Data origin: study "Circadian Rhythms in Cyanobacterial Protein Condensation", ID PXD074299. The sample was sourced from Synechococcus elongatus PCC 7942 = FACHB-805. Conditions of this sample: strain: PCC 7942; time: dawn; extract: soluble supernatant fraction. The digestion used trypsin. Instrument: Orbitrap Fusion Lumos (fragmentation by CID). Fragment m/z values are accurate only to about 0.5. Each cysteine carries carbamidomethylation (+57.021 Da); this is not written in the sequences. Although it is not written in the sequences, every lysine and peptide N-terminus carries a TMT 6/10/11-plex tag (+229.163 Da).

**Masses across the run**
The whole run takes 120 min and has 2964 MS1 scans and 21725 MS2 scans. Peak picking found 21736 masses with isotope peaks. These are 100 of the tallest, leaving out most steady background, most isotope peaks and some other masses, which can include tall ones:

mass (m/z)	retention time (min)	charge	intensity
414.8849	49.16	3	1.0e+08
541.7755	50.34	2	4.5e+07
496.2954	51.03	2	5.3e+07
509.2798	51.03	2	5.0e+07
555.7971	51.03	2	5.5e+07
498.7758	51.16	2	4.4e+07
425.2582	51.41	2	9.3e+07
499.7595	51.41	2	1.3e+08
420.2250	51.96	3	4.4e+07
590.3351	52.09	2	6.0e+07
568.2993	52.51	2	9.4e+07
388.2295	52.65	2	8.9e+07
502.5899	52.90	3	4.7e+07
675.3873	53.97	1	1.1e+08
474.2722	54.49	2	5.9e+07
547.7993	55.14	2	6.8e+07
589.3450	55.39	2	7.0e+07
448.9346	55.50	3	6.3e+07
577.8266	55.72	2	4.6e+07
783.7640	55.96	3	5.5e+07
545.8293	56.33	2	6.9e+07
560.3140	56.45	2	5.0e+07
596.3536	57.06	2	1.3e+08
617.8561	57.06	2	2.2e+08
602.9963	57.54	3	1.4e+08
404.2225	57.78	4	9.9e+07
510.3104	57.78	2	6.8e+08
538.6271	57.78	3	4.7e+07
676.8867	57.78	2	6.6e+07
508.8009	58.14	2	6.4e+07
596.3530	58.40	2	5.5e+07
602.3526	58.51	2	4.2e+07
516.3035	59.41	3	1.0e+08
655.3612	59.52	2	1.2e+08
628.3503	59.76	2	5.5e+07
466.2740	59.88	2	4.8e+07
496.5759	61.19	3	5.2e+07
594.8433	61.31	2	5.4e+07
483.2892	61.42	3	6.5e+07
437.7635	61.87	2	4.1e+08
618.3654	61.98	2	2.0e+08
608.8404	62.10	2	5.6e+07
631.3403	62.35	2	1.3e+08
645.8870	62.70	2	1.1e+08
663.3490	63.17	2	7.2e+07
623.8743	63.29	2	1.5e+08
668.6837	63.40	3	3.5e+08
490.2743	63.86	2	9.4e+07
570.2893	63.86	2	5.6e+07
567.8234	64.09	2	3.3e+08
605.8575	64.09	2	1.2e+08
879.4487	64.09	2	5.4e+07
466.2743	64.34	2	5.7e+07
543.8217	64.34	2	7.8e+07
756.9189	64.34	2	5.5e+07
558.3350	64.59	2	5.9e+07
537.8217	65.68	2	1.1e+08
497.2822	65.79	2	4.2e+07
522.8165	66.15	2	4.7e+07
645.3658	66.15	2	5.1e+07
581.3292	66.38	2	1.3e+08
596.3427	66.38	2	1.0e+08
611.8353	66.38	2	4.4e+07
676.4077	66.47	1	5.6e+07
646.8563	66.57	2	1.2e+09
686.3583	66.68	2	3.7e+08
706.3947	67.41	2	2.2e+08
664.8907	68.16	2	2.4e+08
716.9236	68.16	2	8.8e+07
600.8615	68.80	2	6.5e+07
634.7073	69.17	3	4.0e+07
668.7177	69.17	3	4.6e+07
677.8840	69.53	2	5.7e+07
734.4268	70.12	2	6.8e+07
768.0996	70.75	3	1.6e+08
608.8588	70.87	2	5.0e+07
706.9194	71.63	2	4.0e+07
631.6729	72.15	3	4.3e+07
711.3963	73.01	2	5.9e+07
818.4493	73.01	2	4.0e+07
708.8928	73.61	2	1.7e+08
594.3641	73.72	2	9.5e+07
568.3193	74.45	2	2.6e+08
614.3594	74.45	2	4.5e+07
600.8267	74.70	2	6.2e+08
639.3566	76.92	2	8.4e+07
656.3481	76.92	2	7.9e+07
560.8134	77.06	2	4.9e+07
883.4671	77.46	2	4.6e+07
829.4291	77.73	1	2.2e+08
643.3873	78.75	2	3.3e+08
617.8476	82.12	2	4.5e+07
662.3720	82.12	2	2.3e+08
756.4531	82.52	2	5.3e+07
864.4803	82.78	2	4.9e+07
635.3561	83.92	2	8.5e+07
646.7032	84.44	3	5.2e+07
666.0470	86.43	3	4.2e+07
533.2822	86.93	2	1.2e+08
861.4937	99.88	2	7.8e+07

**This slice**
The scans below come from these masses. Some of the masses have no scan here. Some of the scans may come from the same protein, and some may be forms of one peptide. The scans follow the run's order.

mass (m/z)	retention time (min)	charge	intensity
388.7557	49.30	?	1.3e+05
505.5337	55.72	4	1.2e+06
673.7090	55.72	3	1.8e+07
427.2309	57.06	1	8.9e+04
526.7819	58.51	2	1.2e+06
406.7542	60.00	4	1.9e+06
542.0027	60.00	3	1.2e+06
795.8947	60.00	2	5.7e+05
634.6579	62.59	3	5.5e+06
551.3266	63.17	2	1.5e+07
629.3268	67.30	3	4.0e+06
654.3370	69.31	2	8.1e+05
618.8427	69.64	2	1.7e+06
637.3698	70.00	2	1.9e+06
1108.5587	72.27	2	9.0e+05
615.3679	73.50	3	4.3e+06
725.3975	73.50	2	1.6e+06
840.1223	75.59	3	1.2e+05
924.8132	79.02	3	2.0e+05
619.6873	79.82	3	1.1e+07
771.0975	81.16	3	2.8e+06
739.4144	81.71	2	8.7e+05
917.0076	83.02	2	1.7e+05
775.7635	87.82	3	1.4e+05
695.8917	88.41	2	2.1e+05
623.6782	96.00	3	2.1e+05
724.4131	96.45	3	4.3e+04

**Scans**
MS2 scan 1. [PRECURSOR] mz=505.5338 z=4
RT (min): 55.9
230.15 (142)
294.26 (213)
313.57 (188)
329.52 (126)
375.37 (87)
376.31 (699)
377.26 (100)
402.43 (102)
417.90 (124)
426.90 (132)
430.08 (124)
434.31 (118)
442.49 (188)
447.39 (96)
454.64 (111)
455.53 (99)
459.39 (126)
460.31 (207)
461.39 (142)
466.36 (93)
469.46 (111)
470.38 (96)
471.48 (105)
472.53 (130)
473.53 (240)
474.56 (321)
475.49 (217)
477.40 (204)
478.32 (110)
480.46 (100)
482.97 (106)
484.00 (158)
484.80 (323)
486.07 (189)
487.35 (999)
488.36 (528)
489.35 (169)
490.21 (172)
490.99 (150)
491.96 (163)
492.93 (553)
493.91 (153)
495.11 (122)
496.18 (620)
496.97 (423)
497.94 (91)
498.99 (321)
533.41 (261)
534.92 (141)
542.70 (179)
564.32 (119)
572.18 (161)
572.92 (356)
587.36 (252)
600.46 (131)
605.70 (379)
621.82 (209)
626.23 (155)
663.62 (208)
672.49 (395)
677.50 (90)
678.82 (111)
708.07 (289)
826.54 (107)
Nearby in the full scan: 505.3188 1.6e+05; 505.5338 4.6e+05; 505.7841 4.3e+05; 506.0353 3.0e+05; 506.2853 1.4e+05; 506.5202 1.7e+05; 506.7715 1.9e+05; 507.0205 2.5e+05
Ions assigned:
376.31: y(1)
377.26: y(1) isotope
447.39: y(2)
460.31: b(2)
472.53: b(6)^2
474.56: y(8)^2
487.35: y(12)^3
533.41: a(3)
587.36: y(10)^2 or y(4)-18
605.70: y(4)
621.82: b(9)^2
672.49: b(10)^2
708.07: b(11)^2
Plausible peptides:
* ETTERPEAVTAGTAK - 99%
Protein: UDP-N-acetylglucosamine 2-epimerase (non-hydrolyzing) (Synpcc7942_0552, Q31QT5)

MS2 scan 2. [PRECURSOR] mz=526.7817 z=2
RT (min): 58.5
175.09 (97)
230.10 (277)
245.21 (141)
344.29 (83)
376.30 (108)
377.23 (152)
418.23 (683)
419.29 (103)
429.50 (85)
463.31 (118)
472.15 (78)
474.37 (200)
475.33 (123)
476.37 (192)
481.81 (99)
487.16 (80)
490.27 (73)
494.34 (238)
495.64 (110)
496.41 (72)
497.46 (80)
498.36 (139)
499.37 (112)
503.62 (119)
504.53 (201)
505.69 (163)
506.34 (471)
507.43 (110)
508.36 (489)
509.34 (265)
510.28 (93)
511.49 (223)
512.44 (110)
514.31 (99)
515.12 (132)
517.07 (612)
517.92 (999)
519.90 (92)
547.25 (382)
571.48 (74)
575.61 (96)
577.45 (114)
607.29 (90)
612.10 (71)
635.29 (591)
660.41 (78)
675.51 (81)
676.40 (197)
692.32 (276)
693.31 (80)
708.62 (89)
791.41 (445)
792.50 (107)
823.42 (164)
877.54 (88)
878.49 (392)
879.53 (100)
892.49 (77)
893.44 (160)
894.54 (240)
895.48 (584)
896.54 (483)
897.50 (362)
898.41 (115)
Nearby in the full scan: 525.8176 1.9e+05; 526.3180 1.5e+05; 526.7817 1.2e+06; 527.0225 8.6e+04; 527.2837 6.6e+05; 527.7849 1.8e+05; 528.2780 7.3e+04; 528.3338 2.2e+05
Ions assigned:
175.09: y(1)
377.23: b(1)
418.23: y(4)
419.29: y(4) isotope
506.34: b(2)
507.43: b(2) isotope
517.92: parent-18^2
547.25: y(5)
607.29: a(3)
635.29: b(3)
676.40: y(6)
692.32: b(4)
693.31: b(4) isotope
791.41: b(5)
792.50: b(5) isotope
878.49: b(6)
879.53: b(6) isotope
Plausible peptides:
* FEEGVSR - 99%
Protein: Osmotic signal transduction related protein (Synpcc7942_1076, Q31PB3)

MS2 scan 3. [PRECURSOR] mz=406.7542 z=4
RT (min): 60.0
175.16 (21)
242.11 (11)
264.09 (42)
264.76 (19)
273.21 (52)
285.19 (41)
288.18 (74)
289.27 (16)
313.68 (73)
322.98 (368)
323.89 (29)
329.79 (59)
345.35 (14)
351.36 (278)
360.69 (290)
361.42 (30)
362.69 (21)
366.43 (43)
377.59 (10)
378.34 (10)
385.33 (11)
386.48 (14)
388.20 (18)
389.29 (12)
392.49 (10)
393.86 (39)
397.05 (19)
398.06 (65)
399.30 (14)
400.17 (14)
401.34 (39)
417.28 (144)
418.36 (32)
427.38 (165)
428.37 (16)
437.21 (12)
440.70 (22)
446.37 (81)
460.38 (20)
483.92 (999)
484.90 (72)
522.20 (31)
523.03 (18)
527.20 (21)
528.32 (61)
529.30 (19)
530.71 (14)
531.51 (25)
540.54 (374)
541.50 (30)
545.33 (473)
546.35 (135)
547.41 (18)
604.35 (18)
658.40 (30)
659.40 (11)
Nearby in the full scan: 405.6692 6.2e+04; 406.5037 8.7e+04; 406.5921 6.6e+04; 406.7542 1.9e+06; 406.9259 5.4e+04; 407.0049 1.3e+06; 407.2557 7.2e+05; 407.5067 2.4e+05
Ions assigned:
175.16: y(1)
273.21: y(4)^2
288.18: y(2)
322.98: b(4)^3
329.79: y(5)^2
360.69: b(5)^3
417.28: y(3)
418.36: y(3) isotope
427.38: b(3)^2
446.37: b(7)^3
483.92: b(4)^2
540.54: b(5)^2
545.33: y(4)
546.35: y(4) isotope
658.40: y(5)
659.40: y(5) isotope
Plausible peptides:
* HKELIQEIR - 99%
Protein: D-fructose 1,6-bisphosphatase class 2/sedoheptulose 1,7-bisphosphatase (Synpcc7942_0505, Q31QY2)

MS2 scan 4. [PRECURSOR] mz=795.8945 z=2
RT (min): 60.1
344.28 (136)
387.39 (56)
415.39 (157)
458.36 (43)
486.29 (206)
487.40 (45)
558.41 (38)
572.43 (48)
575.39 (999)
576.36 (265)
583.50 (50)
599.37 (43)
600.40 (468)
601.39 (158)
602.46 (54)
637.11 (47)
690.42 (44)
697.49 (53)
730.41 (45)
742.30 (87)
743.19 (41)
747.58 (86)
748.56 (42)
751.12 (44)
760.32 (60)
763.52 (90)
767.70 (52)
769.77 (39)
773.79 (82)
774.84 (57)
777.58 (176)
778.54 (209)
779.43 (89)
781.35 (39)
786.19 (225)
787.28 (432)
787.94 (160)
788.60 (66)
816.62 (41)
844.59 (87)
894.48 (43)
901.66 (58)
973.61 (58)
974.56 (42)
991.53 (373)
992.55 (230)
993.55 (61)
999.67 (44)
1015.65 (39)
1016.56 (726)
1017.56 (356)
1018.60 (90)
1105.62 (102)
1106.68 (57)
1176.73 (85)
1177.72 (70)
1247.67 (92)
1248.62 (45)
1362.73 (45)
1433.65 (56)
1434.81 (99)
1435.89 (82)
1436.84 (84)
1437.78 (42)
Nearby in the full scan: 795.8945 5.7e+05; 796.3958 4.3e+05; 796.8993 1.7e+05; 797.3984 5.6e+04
Ions assigned:
344.28: b(1)
387.39: a(2)
415.39: b(2)
458.36: a(3)
486.29: b(3)
487.40: b(3) isotope
558.41: y(6)-17
572.43: a(4)
575.39: y(6)
576.36: y(6) isotope
583.50: b(4)-17
600.40: b(4)
601.39: b(4) isotope
690.42: y(7)
697.49: b(5)
730.41: y(8)-17
747.58: y(8)
748.56: y(8) isotope
787.28: parent-18^2
816.62: a(6)
844.59: b(6)
894.48: y(9)
901.66: b(7)
973.61: y(10)-18
991.53: y(10)
992.55: y(10) isotope
999.67: b(8)-17
1016.56: b(8)
1017.56: b(8) isotope
1105.62: y(11)
1106.68: y(11) isotope
1176.73: y(12)
1177.72: y(12) isotope
1247.67: y(13)
1248.62: y(13) isotope
Plausible peptides:
* NAANPFGDGQASGR - 99%
Protein: UDP-N-acetylglucosamine 2-epimerase (non-hydrolyzing) (Synpcc7942_0552, Q31QT5)

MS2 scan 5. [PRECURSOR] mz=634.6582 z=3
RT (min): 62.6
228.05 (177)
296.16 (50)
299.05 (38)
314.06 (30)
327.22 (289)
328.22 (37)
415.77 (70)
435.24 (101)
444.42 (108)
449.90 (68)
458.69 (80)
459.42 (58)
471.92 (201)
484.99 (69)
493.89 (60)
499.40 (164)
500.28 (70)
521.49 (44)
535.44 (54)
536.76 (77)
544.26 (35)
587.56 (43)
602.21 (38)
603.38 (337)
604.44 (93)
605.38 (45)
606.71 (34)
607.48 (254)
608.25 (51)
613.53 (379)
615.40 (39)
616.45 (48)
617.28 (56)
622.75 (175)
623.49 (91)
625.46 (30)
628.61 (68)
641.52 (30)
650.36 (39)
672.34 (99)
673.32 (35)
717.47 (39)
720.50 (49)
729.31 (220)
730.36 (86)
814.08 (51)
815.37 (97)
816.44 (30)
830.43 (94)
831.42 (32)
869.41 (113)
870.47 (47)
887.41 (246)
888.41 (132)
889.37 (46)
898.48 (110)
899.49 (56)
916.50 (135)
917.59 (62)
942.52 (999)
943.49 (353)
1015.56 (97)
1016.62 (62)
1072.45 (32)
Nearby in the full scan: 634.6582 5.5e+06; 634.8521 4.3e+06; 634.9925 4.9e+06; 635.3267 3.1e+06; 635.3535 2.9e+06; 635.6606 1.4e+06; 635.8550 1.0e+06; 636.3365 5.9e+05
Ions assigned:
415.77: y(8)^2
435.24: y(9)-18^2
444.42: y(9)^2
471.92: y(14)^3
493.89: y(10)^2
536.76: b(8)^2
544.26: y(11)^2
603.38: b(3)
604.44: b(3) isotope
615.40: y(5)
650.36: y(13)^2
672.34: y(6)
673.32: y(6) isotope
729.31: y(7)
730.36: y(7) isotope
814.08: b(14)^2
815.37: b(5)
816.44: b(5) isotope
830.43: y(8)
831.42: y(8) isotope
869.41: y(9)-18
870.47: y(9)-18 isotope
887.41: y(9)
888.41: y(9) isotope
898.48: b(6)-18
899.49: b(6)-18 isotope
916.50: b(6)
917.59: b(6) isotope
1015.56: b(7)
1016.62: b(7) isotope
Plausible peptides:
* M(ox)LLPDTVGTGGDSHTR - 99%
Protein: Aconitate hydratase B (Synpcc7942_0903, Q31PT6)

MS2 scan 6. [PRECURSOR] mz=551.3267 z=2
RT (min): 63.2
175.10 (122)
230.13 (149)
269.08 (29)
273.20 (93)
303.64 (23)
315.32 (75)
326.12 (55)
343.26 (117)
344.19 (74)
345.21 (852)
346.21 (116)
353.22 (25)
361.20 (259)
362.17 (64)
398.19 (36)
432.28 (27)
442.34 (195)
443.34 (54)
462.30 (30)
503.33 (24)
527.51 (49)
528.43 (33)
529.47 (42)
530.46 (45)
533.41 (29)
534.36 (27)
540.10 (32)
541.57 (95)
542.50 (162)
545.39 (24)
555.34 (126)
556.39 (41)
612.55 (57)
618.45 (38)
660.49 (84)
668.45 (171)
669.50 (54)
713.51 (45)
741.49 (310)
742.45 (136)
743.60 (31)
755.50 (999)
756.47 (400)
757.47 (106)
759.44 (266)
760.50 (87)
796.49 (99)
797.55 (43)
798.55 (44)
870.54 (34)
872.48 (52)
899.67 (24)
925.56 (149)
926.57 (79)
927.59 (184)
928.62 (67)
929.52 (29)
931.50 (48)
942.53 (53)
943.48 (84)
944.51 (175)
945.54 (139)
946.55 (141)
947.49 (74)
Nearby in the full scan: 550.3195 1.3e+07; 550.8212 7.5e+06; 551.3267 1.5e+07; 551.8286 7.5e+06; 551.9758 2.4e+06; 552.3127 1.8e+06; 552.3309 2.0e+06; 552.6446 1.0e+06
Ions assigned:
175.10: y(1)
315.32: a(1)
343.26: b(1)
361.20: y(3)
362.17: y(3) isotope
442.34: b(2)
443.34: b(2) isotope
527.51: a(3)
542.50: parent-18^2
555.34: b(3)
556.39: b(3) isotope
612.55: b(4)
660.49: y(6)
713.51: a(5)
741.49: b(5)
742.45: b(5) isotope
759.44: y(7)
760.50: y(7) isotope
798.55: b(6)
927.59: b(7)
928.62: b(7) isotope
Plausible peptides:
* IVIGEGER - 99%
Protein: D-fructose 1,6-bisphosphatase class 2/sedoheptulose 1,7-bisphosphatase (Synpcc7942_0505, Q31QY2)

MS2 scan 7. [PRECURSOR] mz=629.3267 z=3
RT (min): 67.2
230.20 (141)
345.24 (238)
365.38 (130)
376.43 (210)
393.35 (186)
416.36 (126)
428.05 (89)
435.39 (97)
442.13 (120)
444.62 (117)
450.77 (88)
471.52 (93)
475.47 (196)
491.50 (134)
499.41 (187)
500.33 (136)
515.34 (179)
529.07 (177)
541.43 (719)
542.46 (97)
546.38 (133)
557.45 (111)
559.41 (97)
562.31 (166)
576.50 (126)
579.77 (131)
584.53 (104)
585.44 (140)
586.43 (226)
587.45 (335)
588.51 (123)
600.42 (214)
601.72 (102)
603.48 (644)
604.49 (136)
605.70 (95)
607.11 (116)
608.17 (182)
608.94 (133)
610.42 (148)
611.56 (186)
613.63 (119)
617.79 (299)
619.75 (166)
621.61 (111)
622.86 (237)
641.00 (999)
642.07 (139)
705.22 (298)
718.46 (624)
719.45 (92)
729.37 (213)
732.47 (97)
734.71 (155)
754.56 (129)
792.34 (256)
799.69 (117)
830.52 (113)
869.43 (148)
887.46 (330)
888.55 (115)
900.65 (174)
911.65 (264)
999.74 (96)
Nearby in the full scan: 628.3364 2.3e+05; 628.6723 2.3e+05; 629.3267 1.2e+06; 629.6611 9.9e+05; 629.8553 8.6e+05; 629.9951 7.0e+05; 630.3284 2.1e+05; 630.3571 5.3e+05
Compared with scan 5, this peptide measures about 15.99 Da lighter. The peaks in common include that scan's y(7), y(8) and y(9). Shifted by that mass, divided by the ion's charge: scan 5's b(3) to 587.45, b(6) to 900.65, b(7) to 999.74, b(8)^2 to 529.07.
Ions assigned:
365.38: y(7)^2
529.07: b(8)^2
559.41: a(3)
587.45: b(3)
588.51: b(3) isotope
608.17: b(10)^2
729.37: y(7)
830.52: y(8)
887.46: y(9)
888.55: y(9) isotope
900.65: b(6)
999.74: b(7)
Plausible peptides:
* MLLPDTVGTGGDSHTR - 99%
Protein: Aconitate hydratase B (Synpcc7942_0903, Q31PT6)

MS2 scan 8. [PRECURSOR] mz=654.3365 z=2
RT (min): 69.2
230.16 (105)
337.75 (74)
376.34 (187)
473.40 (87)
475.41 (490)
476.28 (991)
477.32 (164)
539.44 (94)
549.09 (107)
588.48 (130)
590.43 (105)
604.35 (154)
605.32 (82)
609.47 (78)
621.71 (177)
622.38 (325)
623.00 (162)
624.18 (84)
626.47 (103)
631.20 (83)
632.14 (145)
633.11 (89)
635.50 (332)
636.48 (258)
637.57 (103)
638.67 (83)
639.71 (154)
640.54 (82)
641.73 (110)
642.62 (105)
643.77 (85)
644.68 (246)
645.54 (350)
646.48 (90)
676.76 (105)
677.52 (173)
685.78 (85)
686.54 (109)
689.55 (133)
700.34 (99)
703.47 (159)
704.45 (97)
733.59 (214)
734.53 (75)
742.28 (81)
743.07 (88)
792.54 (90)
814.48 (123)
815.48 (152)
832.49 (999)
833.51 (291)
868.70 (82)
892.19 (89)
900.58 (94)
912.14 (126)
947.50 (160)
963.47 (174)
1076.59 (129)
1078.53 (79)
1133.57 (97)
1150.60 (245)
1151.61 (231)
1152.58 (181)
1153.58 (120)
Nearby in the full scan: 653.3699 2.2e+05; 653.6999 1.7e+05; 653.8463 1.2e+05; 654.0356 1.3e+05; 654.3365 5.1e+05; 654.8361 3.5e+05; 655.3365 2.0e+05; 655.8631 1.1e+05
Ions assigned:
475.41: b(2)
476.28: y(4)
477.32: y(4) isotope
604.35: b(3)
645.54: parent-18^2
703.47: b(4)
704.45: y(6)
814.48: b(5)-18
815.48: b(5)-17 or y(7)-18
832.49: b(5)
833.51: y(7)
947.50: y(8)
963.47: b(6)
1076.59: b(7)
1133.57: b(8)
Plausible peptides:
* MNQ(deam)VEMLGR - 85%
* MN(deam)QVEMLGR - 10%
The fragments leave the site open.
Protein: D-fructose 1,6-bisphosphatase class 2/sedoheptulose 1,7-bisphosphatase (Synpcc7942_0505, Q31QY2)

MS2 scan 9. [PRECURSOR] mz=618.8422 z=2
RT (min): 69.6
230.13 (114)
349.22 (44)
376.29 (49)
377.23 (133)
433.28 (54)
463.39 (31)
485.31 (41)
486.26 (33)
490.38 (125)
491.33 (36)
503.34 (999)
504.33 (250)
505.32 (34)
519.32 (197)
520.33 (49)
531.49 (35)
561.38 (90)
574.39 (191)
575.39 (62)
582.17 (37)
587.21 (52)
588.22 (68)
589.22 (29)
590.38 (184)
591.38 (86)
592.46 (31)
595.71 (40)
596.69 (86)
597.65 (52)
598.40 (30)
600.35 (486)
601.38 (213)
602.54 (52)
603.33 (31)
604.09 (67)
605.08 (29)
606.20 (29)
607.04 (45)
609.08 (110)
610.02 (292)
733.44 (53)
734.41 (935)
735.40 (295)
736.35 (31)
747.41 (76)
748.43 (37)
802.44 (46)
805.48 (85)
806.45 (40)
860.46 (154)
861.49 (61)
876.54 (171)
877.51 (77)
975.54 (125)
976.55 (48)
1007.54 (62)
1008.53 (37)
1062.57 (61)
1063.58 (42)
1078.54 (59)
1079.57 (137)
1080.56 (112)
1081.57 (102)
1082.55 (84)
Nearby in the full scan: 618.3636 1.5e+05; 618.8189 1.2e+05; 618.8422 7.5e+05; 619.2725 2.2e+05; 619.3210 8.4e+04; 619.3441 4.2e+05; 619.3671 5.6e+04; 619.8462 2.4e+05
Ions assigned:
349.22: a(1)
377.23: b(1)
485.31: y(5)-18
490.38: b(2)
491.33: b(2) isotope
503.34: y(5)
504.33: y(5) isotope
600.35: y(6)-18
610.02: parent-18^2
734.41: b(4)
735.40: b(4) isotope
747.41: y(7)
748.43: y(7) isotope
805.48: b(5)
806.45: b(5) isotope
860.46: y(8)
861.49: y(8) isotope
876.54: b(6)
877.51: b(6) isotope
975.54: b(7)
976.55: b(7) isotope
1062.57: b(8)
1063.58: b(8) isotope
Plausible peptides:
* FLEDAAVSR - 99%
Protein: Uncharacterized AAA domain-containing protein ycf46 (Synpcc7942_1620, Q31MR9)

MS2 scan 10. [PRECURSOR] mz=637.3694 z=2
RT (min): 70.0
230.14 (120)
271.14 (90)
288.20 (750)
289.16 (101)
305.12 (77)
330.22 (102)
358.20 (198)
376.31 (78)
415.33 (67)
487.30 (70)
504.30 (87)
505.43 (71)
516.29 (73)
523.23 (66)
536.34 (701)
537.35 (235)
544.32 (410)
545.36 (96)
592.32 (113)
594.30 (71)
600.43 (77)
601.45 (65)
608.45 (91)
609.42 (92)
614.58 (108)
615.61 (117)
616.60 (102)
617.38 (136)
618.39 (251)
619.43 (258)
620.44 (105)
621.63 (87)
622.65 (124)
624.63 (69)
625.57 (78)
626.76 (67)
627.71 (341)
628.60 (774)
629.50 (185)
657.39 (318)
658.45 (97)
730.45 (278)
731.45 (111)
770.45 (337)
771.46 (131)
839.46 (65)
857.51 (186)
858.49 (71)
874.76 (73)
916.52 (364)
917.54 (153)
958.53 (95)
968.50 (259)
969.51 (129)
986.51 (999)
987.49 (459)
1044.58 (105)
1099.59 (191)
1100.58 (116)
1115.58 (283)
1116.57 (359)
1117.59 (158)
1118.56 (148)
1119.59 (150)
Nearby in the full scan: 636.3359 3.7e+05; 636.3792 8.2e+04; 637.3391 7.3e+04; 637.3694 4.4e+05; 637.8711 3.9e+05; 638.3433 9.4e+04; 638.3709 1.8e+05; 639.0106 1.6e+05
Ions assigned:
271.14: y(2)-17
288.20: y(2)
330.22: a(1)
358.20: b(1)
415.33: b(2)
487.30: y(4)-17
504.30: y(4)
516.29: a(3)
544.32: b(3)
545.36: b(3) isotope
600.43: y(5)-17
617.38: y(5)
628.60: parent-18^2
657.39: b(4)
658.45: b(4) isotope
730.45: y(6)
731.45: y(6) isotope
770.45: b(5)
771.46: b(5) isotope
839.46: b(6)-18
857.51: b(6)
858.49: b(6) isotope
916.52: y(8)
917.54: y(8) isotope
958.53: a(7)
968.50: b(7)-18
986.51: b(7)
987.49: b(7) isotope
1099.59: b(8)
1100.58: b(8) isotope
Plausible peptides:
* QGEILSELR - 99%
Protein: LPS export ABC transporter periplasmic protein LptC (Synpcc7942_1144, Q31P45)

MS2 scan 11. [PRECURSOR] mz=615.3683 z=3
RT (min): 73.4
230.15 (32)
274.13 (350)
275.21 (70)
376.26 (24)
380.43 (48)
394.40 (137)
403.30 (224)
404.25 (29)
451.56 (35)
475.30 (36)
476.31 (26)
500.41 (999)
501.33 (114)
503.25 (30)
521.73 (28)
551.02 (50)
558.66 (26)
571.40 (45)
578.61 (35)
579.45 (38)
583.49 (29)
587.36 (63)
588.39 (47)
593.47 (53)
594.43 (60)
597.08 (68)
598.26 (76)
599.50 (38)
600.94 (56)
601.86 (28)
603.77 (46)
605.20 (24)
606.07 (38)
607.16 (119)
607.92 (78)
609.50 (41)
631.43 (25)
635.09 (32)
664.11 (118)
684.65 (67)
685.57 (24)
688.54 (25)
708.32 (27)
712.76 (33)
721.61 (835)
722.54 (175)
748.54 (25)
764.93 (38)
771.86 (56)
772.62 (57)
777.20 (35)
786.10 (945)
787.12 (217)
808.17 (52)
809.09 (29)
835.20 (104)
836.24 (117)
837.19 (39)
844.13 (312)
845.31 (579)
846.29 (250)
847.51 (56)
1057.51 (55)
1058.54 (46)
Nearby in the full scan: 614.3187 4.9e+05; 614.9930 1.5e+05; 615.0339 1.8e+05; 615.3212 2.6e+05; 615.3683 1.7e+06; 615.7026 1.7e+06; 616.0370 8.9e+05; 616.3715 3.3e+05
Ions assigned:
274.13: y(2)
394.40: b(3)^2
403.30: y(3)
404.25: y(3) isotope
500.41: b(5)^2
607.16: b(7)^2
664.11: b(8)^2
721.61: b(9)^2
786.10: b(10)^2
835.20: b(11)^2
845.31: y(7)
846.29: y(7) isotope
1057.51: y(9)
1058.54: y(9) isotope
Plausible peptides:
* SLKPDTILDEVR - 99%
Protein: Aconitate hydratase B (Synpcc7942_0903, Q31PT6)

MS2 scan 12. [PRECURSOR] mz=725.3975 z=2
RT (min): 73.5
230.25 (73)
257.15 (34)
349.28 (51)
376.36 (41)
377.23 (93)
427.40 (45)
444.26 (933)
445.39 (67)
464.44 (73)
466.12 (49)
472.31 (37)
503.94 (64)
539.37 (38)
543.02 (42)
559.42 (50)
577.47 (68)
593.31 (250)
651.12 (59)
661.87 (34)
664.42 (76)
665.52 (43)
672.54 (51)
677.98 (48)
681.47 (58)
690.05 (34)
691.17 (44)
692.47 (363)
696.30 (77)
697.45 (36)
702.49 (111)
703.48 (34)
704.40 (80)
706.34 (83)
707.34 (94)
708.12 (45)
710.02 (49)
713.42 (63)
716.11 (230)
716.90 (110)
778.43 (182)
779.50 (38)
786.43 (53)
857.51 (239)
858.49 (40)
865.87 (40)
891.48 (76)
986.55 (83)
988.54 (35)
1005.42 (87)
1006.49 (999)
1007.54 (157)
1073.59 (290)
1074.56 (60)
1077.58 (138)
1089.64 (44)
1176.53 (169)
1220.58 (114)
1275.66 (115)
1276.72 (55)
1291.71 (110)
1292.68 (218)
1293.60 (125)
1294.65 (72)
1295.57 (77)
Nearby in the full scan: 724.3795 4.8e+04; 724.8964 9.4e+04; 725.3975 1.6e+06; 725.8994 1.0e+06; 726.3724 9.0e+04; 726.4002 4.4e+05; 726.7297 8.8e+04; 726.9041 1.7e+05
Ions assigned:
257.15: y(2)-17
349.28: a(1)
377.23: b(1)
444.26: y(4)
445.39: y(4) isotope
559.42: y(5)
593.31: b(3)
664.42: b(4)
665.52: b(4) isotope
672.54: y(6)
778.43: b(5)
779.50: b(5) isotope
786.43: y(7)
857.51: y(8)
858.49: y(8) isotope
891.48: b(6)
986.55: y(9)
988.54: b(7)-18
1006.49: b(7)
1007.54: b(7) isotope
1073.59: y(10)
1074.56: y(10) isotope
1077.58: b(8)
1176.53: b(9)
1275.66: b(10)
1276.72: b(10) isotope
Plausible peptides:
* FSEANLDAVVR - 99%
Protein: Uncharacterized AAA domain-containing protein ycf46 (Synpcc7942_1620, Q31MR9)

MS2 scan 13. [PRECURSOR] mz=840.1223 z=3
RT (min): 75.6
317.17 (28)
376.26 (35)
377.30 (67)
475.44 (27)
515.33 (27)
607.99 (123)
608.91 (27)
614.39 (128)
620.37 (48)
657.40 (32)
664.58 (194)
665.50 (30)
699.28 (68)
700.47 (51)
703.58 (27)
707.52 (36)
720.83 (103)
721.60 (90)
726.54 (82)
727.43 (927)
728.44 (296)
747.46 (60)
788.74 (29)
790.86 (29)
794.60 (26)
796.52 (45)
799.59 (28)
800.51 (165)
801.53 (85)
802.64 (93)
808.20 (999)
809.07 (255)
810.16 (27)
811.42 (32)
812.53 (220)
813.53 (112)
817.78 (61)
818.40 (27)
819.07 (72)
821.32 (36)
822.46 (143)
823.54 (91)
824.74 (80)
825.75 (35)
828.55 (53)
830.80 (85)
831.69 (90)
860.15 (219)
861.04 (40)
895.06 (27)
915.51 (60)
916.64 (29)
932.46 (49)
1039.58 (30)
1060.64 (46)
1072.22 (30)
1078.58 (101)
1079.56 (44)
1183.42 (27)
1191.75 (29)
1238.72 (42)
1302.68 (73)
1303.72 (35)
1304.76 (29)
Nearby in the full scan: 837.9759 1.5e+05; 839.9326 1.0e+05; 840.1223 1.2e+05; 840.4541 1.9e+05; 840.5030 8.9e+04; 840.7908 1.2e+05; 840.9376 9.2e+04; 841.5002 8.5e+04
Ions assigned:
376.26: y(1)
515.33: b(7)^2
607.99: b(9)^2
664.58: b(10)^2
703.58: y(4)
720.83: b(11)^2
800.51: y(5)
801.53: y(5) isotope
802.64: b(12)^2
860.15: b(13)^2
915.51: y(6)
916.64: y(6) isotope
1060.64: y(7)-18
1072.22: b(17)^2
1078.58: y(7)
1079.56: y(7) isotope
1191.75: y(8)
Plausible peptides:
* CLGGHFQGQLIYDPEVVK - 99%
Protein: D-fructose 1,6-bisphosphatase class 2/sedoheptulose 1,7-bisphosphatase (Synpcc7942_0505, Q31QY2)

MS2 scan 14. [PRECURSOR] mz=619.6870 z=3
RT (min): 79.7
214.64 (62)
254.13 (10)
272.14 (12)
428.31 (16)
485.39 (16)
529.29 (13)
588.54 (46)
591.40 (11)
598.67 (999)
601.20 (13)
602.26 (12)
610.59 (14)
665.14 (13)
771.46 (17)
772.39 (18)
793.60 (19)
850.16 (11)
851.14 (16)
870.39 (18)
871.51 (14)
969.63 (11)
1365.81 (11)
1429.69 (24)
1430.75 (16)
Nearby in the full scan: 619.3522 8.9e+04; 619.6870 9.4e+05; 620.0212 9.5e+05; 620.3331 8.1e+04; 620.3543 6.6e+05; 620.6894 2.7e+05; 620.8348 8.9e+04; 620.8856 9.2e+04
Ions assigned:
214.64: y(3)^2
1429.69: b(11)
1430.75: b(11) isotope
Plausible peptides:
* AIDELVVVVM(ox)DRPR - 90%
Protein: D-fructose 1,6-bisphosphatase class 2/sedoheptulose 1,7-bisphosphatase (Synpcc7942_0505, Q31QY2)

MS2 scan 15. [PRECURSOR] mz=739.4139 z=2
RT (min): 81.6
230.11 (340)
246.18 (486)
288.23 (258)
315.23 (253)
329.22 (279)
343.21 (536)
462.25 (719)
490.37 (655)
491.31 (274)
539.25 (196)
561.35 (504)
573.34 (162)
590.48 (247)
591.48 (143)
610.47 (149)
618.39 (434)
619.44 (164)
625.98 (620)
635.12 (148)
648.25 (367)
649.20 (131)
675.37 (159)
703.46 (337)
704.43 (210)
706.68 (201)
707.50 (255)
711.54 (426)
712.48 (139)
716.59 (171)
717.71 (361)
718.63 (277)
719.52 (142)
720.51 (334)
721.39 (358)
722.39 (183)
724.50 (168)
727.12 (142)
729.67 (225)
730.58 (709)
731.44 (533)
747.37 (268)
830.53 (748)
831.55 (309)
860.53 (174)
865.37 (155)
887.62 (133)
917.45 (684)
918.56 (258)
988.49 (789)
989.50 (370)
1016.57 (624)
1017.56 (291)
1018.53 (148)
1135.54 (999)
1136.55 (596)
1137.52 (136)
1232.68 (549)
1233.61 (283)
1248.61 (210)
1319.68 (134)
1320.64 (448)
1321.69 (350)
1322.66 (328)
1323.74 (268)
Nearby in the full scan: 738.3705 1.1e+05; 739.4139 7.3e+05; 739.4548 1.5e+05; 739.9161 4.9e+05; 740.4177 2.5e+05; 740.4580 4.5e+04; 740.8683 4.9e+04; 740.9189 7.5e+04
Ions assigned:
246.18: y(2)
315.23: a(1)
343.21: b(1)
462.25: y(4)
490.37: b(2)
491.31: b(2) isotope
561.35: b(3)
573.34: y(5)-18
618.39: b(4)
619.44: b(4) isotope
648.25: y(6)
649.20: y(6) isotope
703.46: a(5)
730.58: parent-18^2
747.37: y(7)
830.53: b(6)
831.55: b(6) isotope
860.53: y(8)
887.62: b(7)
917.45: y(9)
918.56: y(9) isotope
988.49: y(10)
989.50: y(10) isotope
1016.57: b(8)
1017.56: b(8) isotope
1135.54: y(11)
1136.55: y(11) isotope
1232.68: b(10)
1233.61: b(10) isotope
Plausible peptides:
* LFAGLVGESEAR - 99%
Protein: Uncharacterized AAA domain-containing protein ycf46 (Synpcc7942_1620, Q31MR9)

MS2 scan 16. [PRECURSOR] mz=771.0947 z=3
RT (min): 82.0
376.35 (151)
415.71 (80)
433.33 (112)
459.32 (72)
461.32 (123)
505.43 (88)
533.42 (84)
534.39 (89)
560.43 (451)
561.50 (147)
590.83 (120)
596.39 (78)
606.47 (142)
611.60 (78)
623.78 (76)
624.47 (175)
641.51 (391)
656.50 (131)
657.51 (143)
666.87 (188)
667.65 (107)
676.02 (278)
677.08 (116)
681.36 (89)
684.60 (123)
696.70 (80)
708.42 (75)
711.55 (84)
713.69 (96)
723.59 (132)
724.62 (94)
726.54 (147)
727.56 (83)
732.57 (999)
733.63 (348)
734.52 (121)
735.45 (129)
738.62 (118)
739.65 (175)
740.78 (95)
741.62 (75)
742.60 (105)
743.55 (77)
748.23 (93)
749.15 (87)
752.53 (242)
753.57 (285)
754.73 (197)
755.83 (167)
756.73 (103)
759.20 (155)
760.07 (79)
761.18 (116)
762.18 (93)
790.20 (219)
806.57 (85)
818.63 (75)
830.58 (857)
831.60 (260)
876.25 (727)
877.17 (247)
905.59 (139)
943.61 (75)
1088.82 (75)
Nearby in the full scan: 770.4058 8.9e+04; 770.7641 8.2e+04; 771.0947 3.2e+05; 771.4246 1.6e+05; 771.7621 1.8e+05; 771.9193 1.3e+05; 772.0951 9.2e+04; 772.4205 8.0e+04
Ions assigned:
376.35: y(1)
415.71: y(5)^2
505.43: y(2)
590.83: b(9)^2
641.51: b(10)^2
732.57: b(12)-18^2
735.45: b(5)
753.57: y(11)^2
790.20: b(13)^2
806.57: b(6)
830.58: y(5)
831.60: y(5) isotope
905.59: b(7)
943.61: y(6)
Plausible peptides:
* SYLAAAVQM(ox)TSLPDLEK - 99%
Protein: Nitrilase-like (Synpcc7942_2358, Q31KN1)

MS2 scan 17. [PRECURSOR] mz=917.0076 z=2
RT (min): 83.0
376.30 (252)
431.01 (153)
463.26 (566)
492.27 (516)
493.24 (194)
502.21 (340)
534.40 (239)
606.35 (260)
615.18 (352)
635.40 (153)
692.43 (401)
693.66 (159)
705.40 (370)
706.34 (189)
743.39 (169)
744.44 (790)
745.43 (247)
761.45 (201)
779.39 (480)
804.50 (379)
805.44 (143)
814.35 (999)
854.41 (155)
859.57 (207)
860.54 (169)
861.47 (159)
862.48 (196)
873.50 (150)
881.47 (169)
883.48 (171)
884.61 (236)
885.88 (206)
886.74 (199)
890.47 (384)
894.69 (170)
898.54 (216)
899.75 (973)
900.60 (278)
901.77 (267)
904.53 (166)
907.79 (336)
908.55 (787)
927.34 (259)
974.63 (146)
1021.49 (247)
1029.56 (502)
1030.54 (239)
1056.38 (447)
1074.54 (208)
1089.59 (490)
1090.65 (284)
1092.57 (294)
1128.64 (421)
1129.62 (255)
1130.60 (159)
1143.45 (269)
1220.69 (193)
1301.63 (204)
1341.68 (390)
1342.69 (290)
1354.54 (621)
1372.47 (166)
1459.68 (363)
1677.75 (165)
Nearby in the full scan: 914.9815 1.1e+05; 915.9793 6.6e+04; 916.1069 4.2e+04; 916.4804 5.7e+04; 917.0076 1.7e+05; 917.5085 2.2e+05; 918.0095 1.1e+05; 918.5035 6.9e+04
Ions assigned:
492.27: b(2)
493.24: b(2) isotope
606.35: b(3)
705.40: b(4)
706.34: b(4) isotope
744.44: y(8)
745.43: y(8) isotope
804.50: b(5)
805.44: b(5) isotope
859.57: y(9)
861.47: b(6)
907.79: parent-18^2
974.63: b(7)
1029.56: y(11)
1030.54: y(11) isotope
1089.59: b(8)
1090.65: b(8) isotope
1128.64: y(12)
1129.62: y(12) isotope
1341.68: y(14)
1342.69: y(14) isotope
Plausible peptides:
* FDNVVGLDAAATAIAR - 90%
Protein: Methylase involved in ubiquinone/menaquinone biosynthesis-like (Synpcc7942_0135, Q31S02)

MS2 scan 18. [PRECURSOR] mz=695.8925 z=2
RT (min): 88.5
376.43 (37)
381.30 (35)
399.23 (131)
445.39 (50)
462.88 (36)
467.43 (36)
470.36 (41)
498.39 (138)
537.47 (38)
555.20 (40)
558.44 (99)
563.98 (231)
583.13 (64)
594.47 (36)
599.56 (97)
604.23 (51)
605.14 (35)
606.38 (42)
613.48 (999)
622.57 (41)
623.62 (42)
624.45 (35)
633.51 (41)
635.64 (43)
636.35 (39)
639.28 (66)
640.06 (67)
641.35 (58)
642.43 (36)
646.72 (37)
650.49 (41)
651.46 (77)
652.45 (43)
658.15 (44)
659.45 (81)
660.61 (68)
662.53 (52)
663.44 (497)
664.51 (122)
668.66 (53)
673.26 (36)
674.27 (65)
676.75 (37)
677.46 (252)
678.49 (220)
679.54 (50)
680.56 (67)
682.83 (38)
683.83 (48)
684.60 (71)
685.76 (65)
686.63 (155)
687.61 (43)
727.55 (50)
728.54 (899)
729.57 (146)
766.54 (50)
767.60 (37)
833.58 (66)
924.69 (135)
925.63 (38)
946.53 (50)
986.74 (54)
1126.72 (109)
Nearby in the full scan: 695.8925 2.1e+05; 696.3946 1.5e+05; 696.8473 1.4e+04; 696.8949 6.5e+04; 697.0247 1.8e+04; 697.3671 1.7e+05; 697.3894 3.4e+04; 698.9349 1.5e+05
Ions assigned:
445.39: b(2)
467.43: y(4)
558.44: b(3)
663.44: y(6)
664.51: y(6) isotope
728.54: b(5)
729.57: b(5) isotope
833.58: y(8)
924.69: b(7)
925.63: b(7) isotope
946.53: y(9)
1126.72: b(9)
Plausible peptides:
* SQLGLPVSDVF - 98%
Protein: Aconitate hydratase B (Synpcc7942_0903, Q31PT6)

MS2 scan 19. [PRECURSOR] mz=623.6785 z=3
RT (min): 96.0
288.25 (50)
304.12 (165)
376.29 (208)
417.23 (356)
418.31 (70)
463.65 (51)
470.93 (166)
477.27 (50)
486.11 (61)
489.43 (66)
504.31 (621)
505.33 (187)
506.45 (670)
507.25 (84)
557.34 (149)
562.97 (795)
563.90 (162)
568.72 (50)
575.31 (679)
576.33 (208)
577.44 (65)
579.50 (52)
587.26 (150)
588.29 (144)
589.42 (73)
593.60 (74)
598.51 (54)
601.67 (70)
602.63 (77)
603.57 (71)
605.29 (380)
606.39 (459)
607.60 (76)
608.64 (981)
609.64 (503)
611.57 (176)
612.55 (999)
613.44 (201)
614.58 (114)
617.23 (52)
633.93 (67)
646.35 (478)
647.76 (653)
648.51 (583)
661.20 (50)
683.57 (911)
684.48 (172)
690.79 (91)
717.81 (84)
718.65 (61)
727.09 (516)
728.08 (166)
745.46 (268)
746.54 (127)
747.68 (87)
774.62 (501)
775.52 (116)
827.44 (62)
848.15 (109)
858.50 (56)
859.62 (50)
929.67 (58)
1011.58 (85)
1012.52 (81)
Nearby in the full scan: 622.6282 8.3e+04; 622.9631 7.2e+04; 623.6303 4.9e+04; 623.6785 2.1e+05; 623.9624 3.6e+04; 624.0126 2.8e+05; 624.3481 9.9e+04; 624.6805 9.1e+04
Ions assigned: none made
Plausible peptides: unidentified

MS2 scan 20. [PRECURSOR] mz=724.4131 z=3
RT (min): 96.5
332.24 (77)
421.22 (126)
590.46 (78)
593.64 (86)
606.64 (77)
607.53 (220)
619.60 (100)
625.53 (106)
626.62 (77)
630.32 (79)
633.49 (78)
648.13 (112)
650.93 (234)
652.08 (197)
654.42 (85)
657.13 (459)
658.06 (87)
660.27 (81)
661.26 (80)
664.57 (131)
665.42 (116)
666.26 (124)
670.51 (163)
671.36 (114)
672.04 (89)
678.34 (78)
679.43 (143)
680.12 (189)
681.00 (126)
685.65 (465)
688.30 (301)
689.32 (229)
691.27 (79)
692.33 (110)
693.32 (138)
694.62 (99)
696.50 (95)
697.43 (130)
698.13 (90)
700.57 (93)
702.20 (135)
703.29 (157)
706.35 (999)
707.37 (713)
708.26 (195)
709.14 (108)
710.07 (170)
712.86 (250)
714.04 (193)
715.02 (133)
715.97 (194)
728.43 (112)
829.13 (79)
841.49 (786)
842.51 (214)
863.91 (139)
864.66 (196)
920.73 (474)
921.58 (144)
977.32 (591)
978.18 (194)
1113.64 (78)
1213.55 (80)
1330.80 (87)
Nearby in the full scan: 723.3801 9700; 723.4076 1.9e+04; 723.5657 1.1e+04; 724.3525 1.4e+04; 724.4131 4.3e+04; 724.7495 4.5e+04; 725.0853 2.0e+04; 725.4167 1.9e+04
Ions assigned:
332.24: y(3)
630.32: y(6)
650.93: b(10)^2
728.43: b(5)
841.49: b(6)
842.51: b(6) isotope
863.91: b(14)^2
920.73: b(15)^2
977.32: b(16)^2
1330.80: y(12)
Plausible peptides:
* DVVNAIPYQAIQQGLLTV - 85%
Protein: Aconitate hydratase B (Synpcc7942_0903, Q31PT6)

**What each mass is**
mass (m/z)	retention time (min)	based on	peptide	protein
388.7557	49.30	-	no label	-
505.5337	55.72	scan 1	ETTERPEAVTAGTAK	UDP-N-acetylglucosamine 2-epimerase (non-hydrolyzing) (Q31QT5)
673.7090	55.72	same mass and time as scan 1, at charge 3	ETTERPEAVTAGTAK	UDP-N-acetylglucosamine 2-epimerase (non-hydrolyzing) (Q31QT5)
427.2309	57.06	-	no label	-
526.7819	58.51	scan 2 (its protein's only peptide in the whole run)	FEEGVSR	Osmotic signal transduction related protein (Q31PB3) (rests on one peptide)
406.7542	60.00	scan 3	HKELIQEIR	Synpcc7942_0505
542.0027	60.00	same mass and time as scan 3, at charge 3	HKELIQEIR	Synpcc7942_0505
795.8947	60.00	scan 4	NAANPFGDGQASGR	UDP-N-acetylglucosamine 2-epimerase (non-hydrolyzing) (Q31QT5)
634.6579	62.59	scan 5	M(ox)LLPDTVGTGGDSHTR	Aconitate hydratase B (Q31PT6)
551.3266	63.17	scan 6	IVIGEGER	Synpcc7942_0505
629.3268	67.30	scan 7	MLLPDTVGTGGDSHTR	Aconitate hydratase B (Q31PT6)
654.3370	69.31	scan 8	MNQ(deam)VEMLGR (site uncertain)	Synpcc7942_0505
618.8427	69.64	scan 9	FLEDAAVSR	Uncharacterized AAA domain-containing protein ycf46 (Q31MR9)
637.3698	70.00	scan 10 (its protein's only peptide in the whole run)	QGEILSELR	LPS export ABC transporter periplasmic protein LptC (Q31P45) (rests on one peptide)
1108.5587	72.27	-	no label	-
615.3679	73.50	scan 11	SLKPDTILDEVR	Aconitate hydratase B (Q31PT6)
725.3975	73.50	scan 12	FSEANLDAVVR	Uncharacterized AAA domain-containing protein ycf46 (Q31MR9)
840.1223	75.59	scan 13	CLGGHFQGQLIYDPEVVK	Synpcc7942_0505
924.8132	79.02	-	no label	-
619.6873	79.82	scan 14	AIDELVVVVM(ox)DRPR	Synpcc7942_0505
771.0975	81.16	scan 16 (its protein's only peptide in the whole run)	SYLAAAVQM(ox)TSLPDLEK	Nitrilase-like (Q31KN1) (rests on one peptide)
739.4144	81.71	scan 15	LFAGLVGESEAR	Uncharacterized AAA domain-containing protein ycf46 (Q31MR9)
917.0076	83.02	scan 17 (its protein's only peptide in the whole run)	FDNVVGLDAAATAIAR	Methylase involved in ubiquinone/menaquinone biosynthesis-like (Q31S02) (rests on one peptide)
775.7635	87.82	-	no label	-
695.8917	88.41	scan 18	SQLGLPVSDVF	Aconitate hydratase B (Q31PT6)
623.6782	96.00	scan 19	no label	-
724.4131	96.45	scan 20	DVVNAIPYQAIQQGLLTV	Aconitate hydratase B (Q31PT6)

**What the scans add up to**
- Scans 1 and 4: 2 peptides of UDP-N-acetylglucosamine 2-epimerase (non-hydrolyzing) (Synpcc7942_0552, Q31QT5). These scans cover residues 305-319 and 347-360 of its 372 residues.
- Scans 3, 6, 8, 13 and 14: 5 peptides of D-fructose 1,6-bisphosphatase class 2/sedoheptulose 1,7-bisphosphatase (Synpcc7942_0505, Q31QY2). These scans cover residues 44-60, 165-187 and 235-252 of its 345 residues.
- Scans 5, 7, 11, 18 and 20: 4 peptides of Aconitate hydratase B (Synpcc7942_0903, Q31PT6). These scans cover residues 319-330, 349-359, 476-491 and 538-555 of its 861 residues.
- Scans 9, 12 and 15: 3 peptides of Uncharacterized AAA domain-containing protein ycf46 (Synpcc7942_1620, Q31MR9). These scans cover residues 94-102, 163-173 and 296-307 of its 501 residues.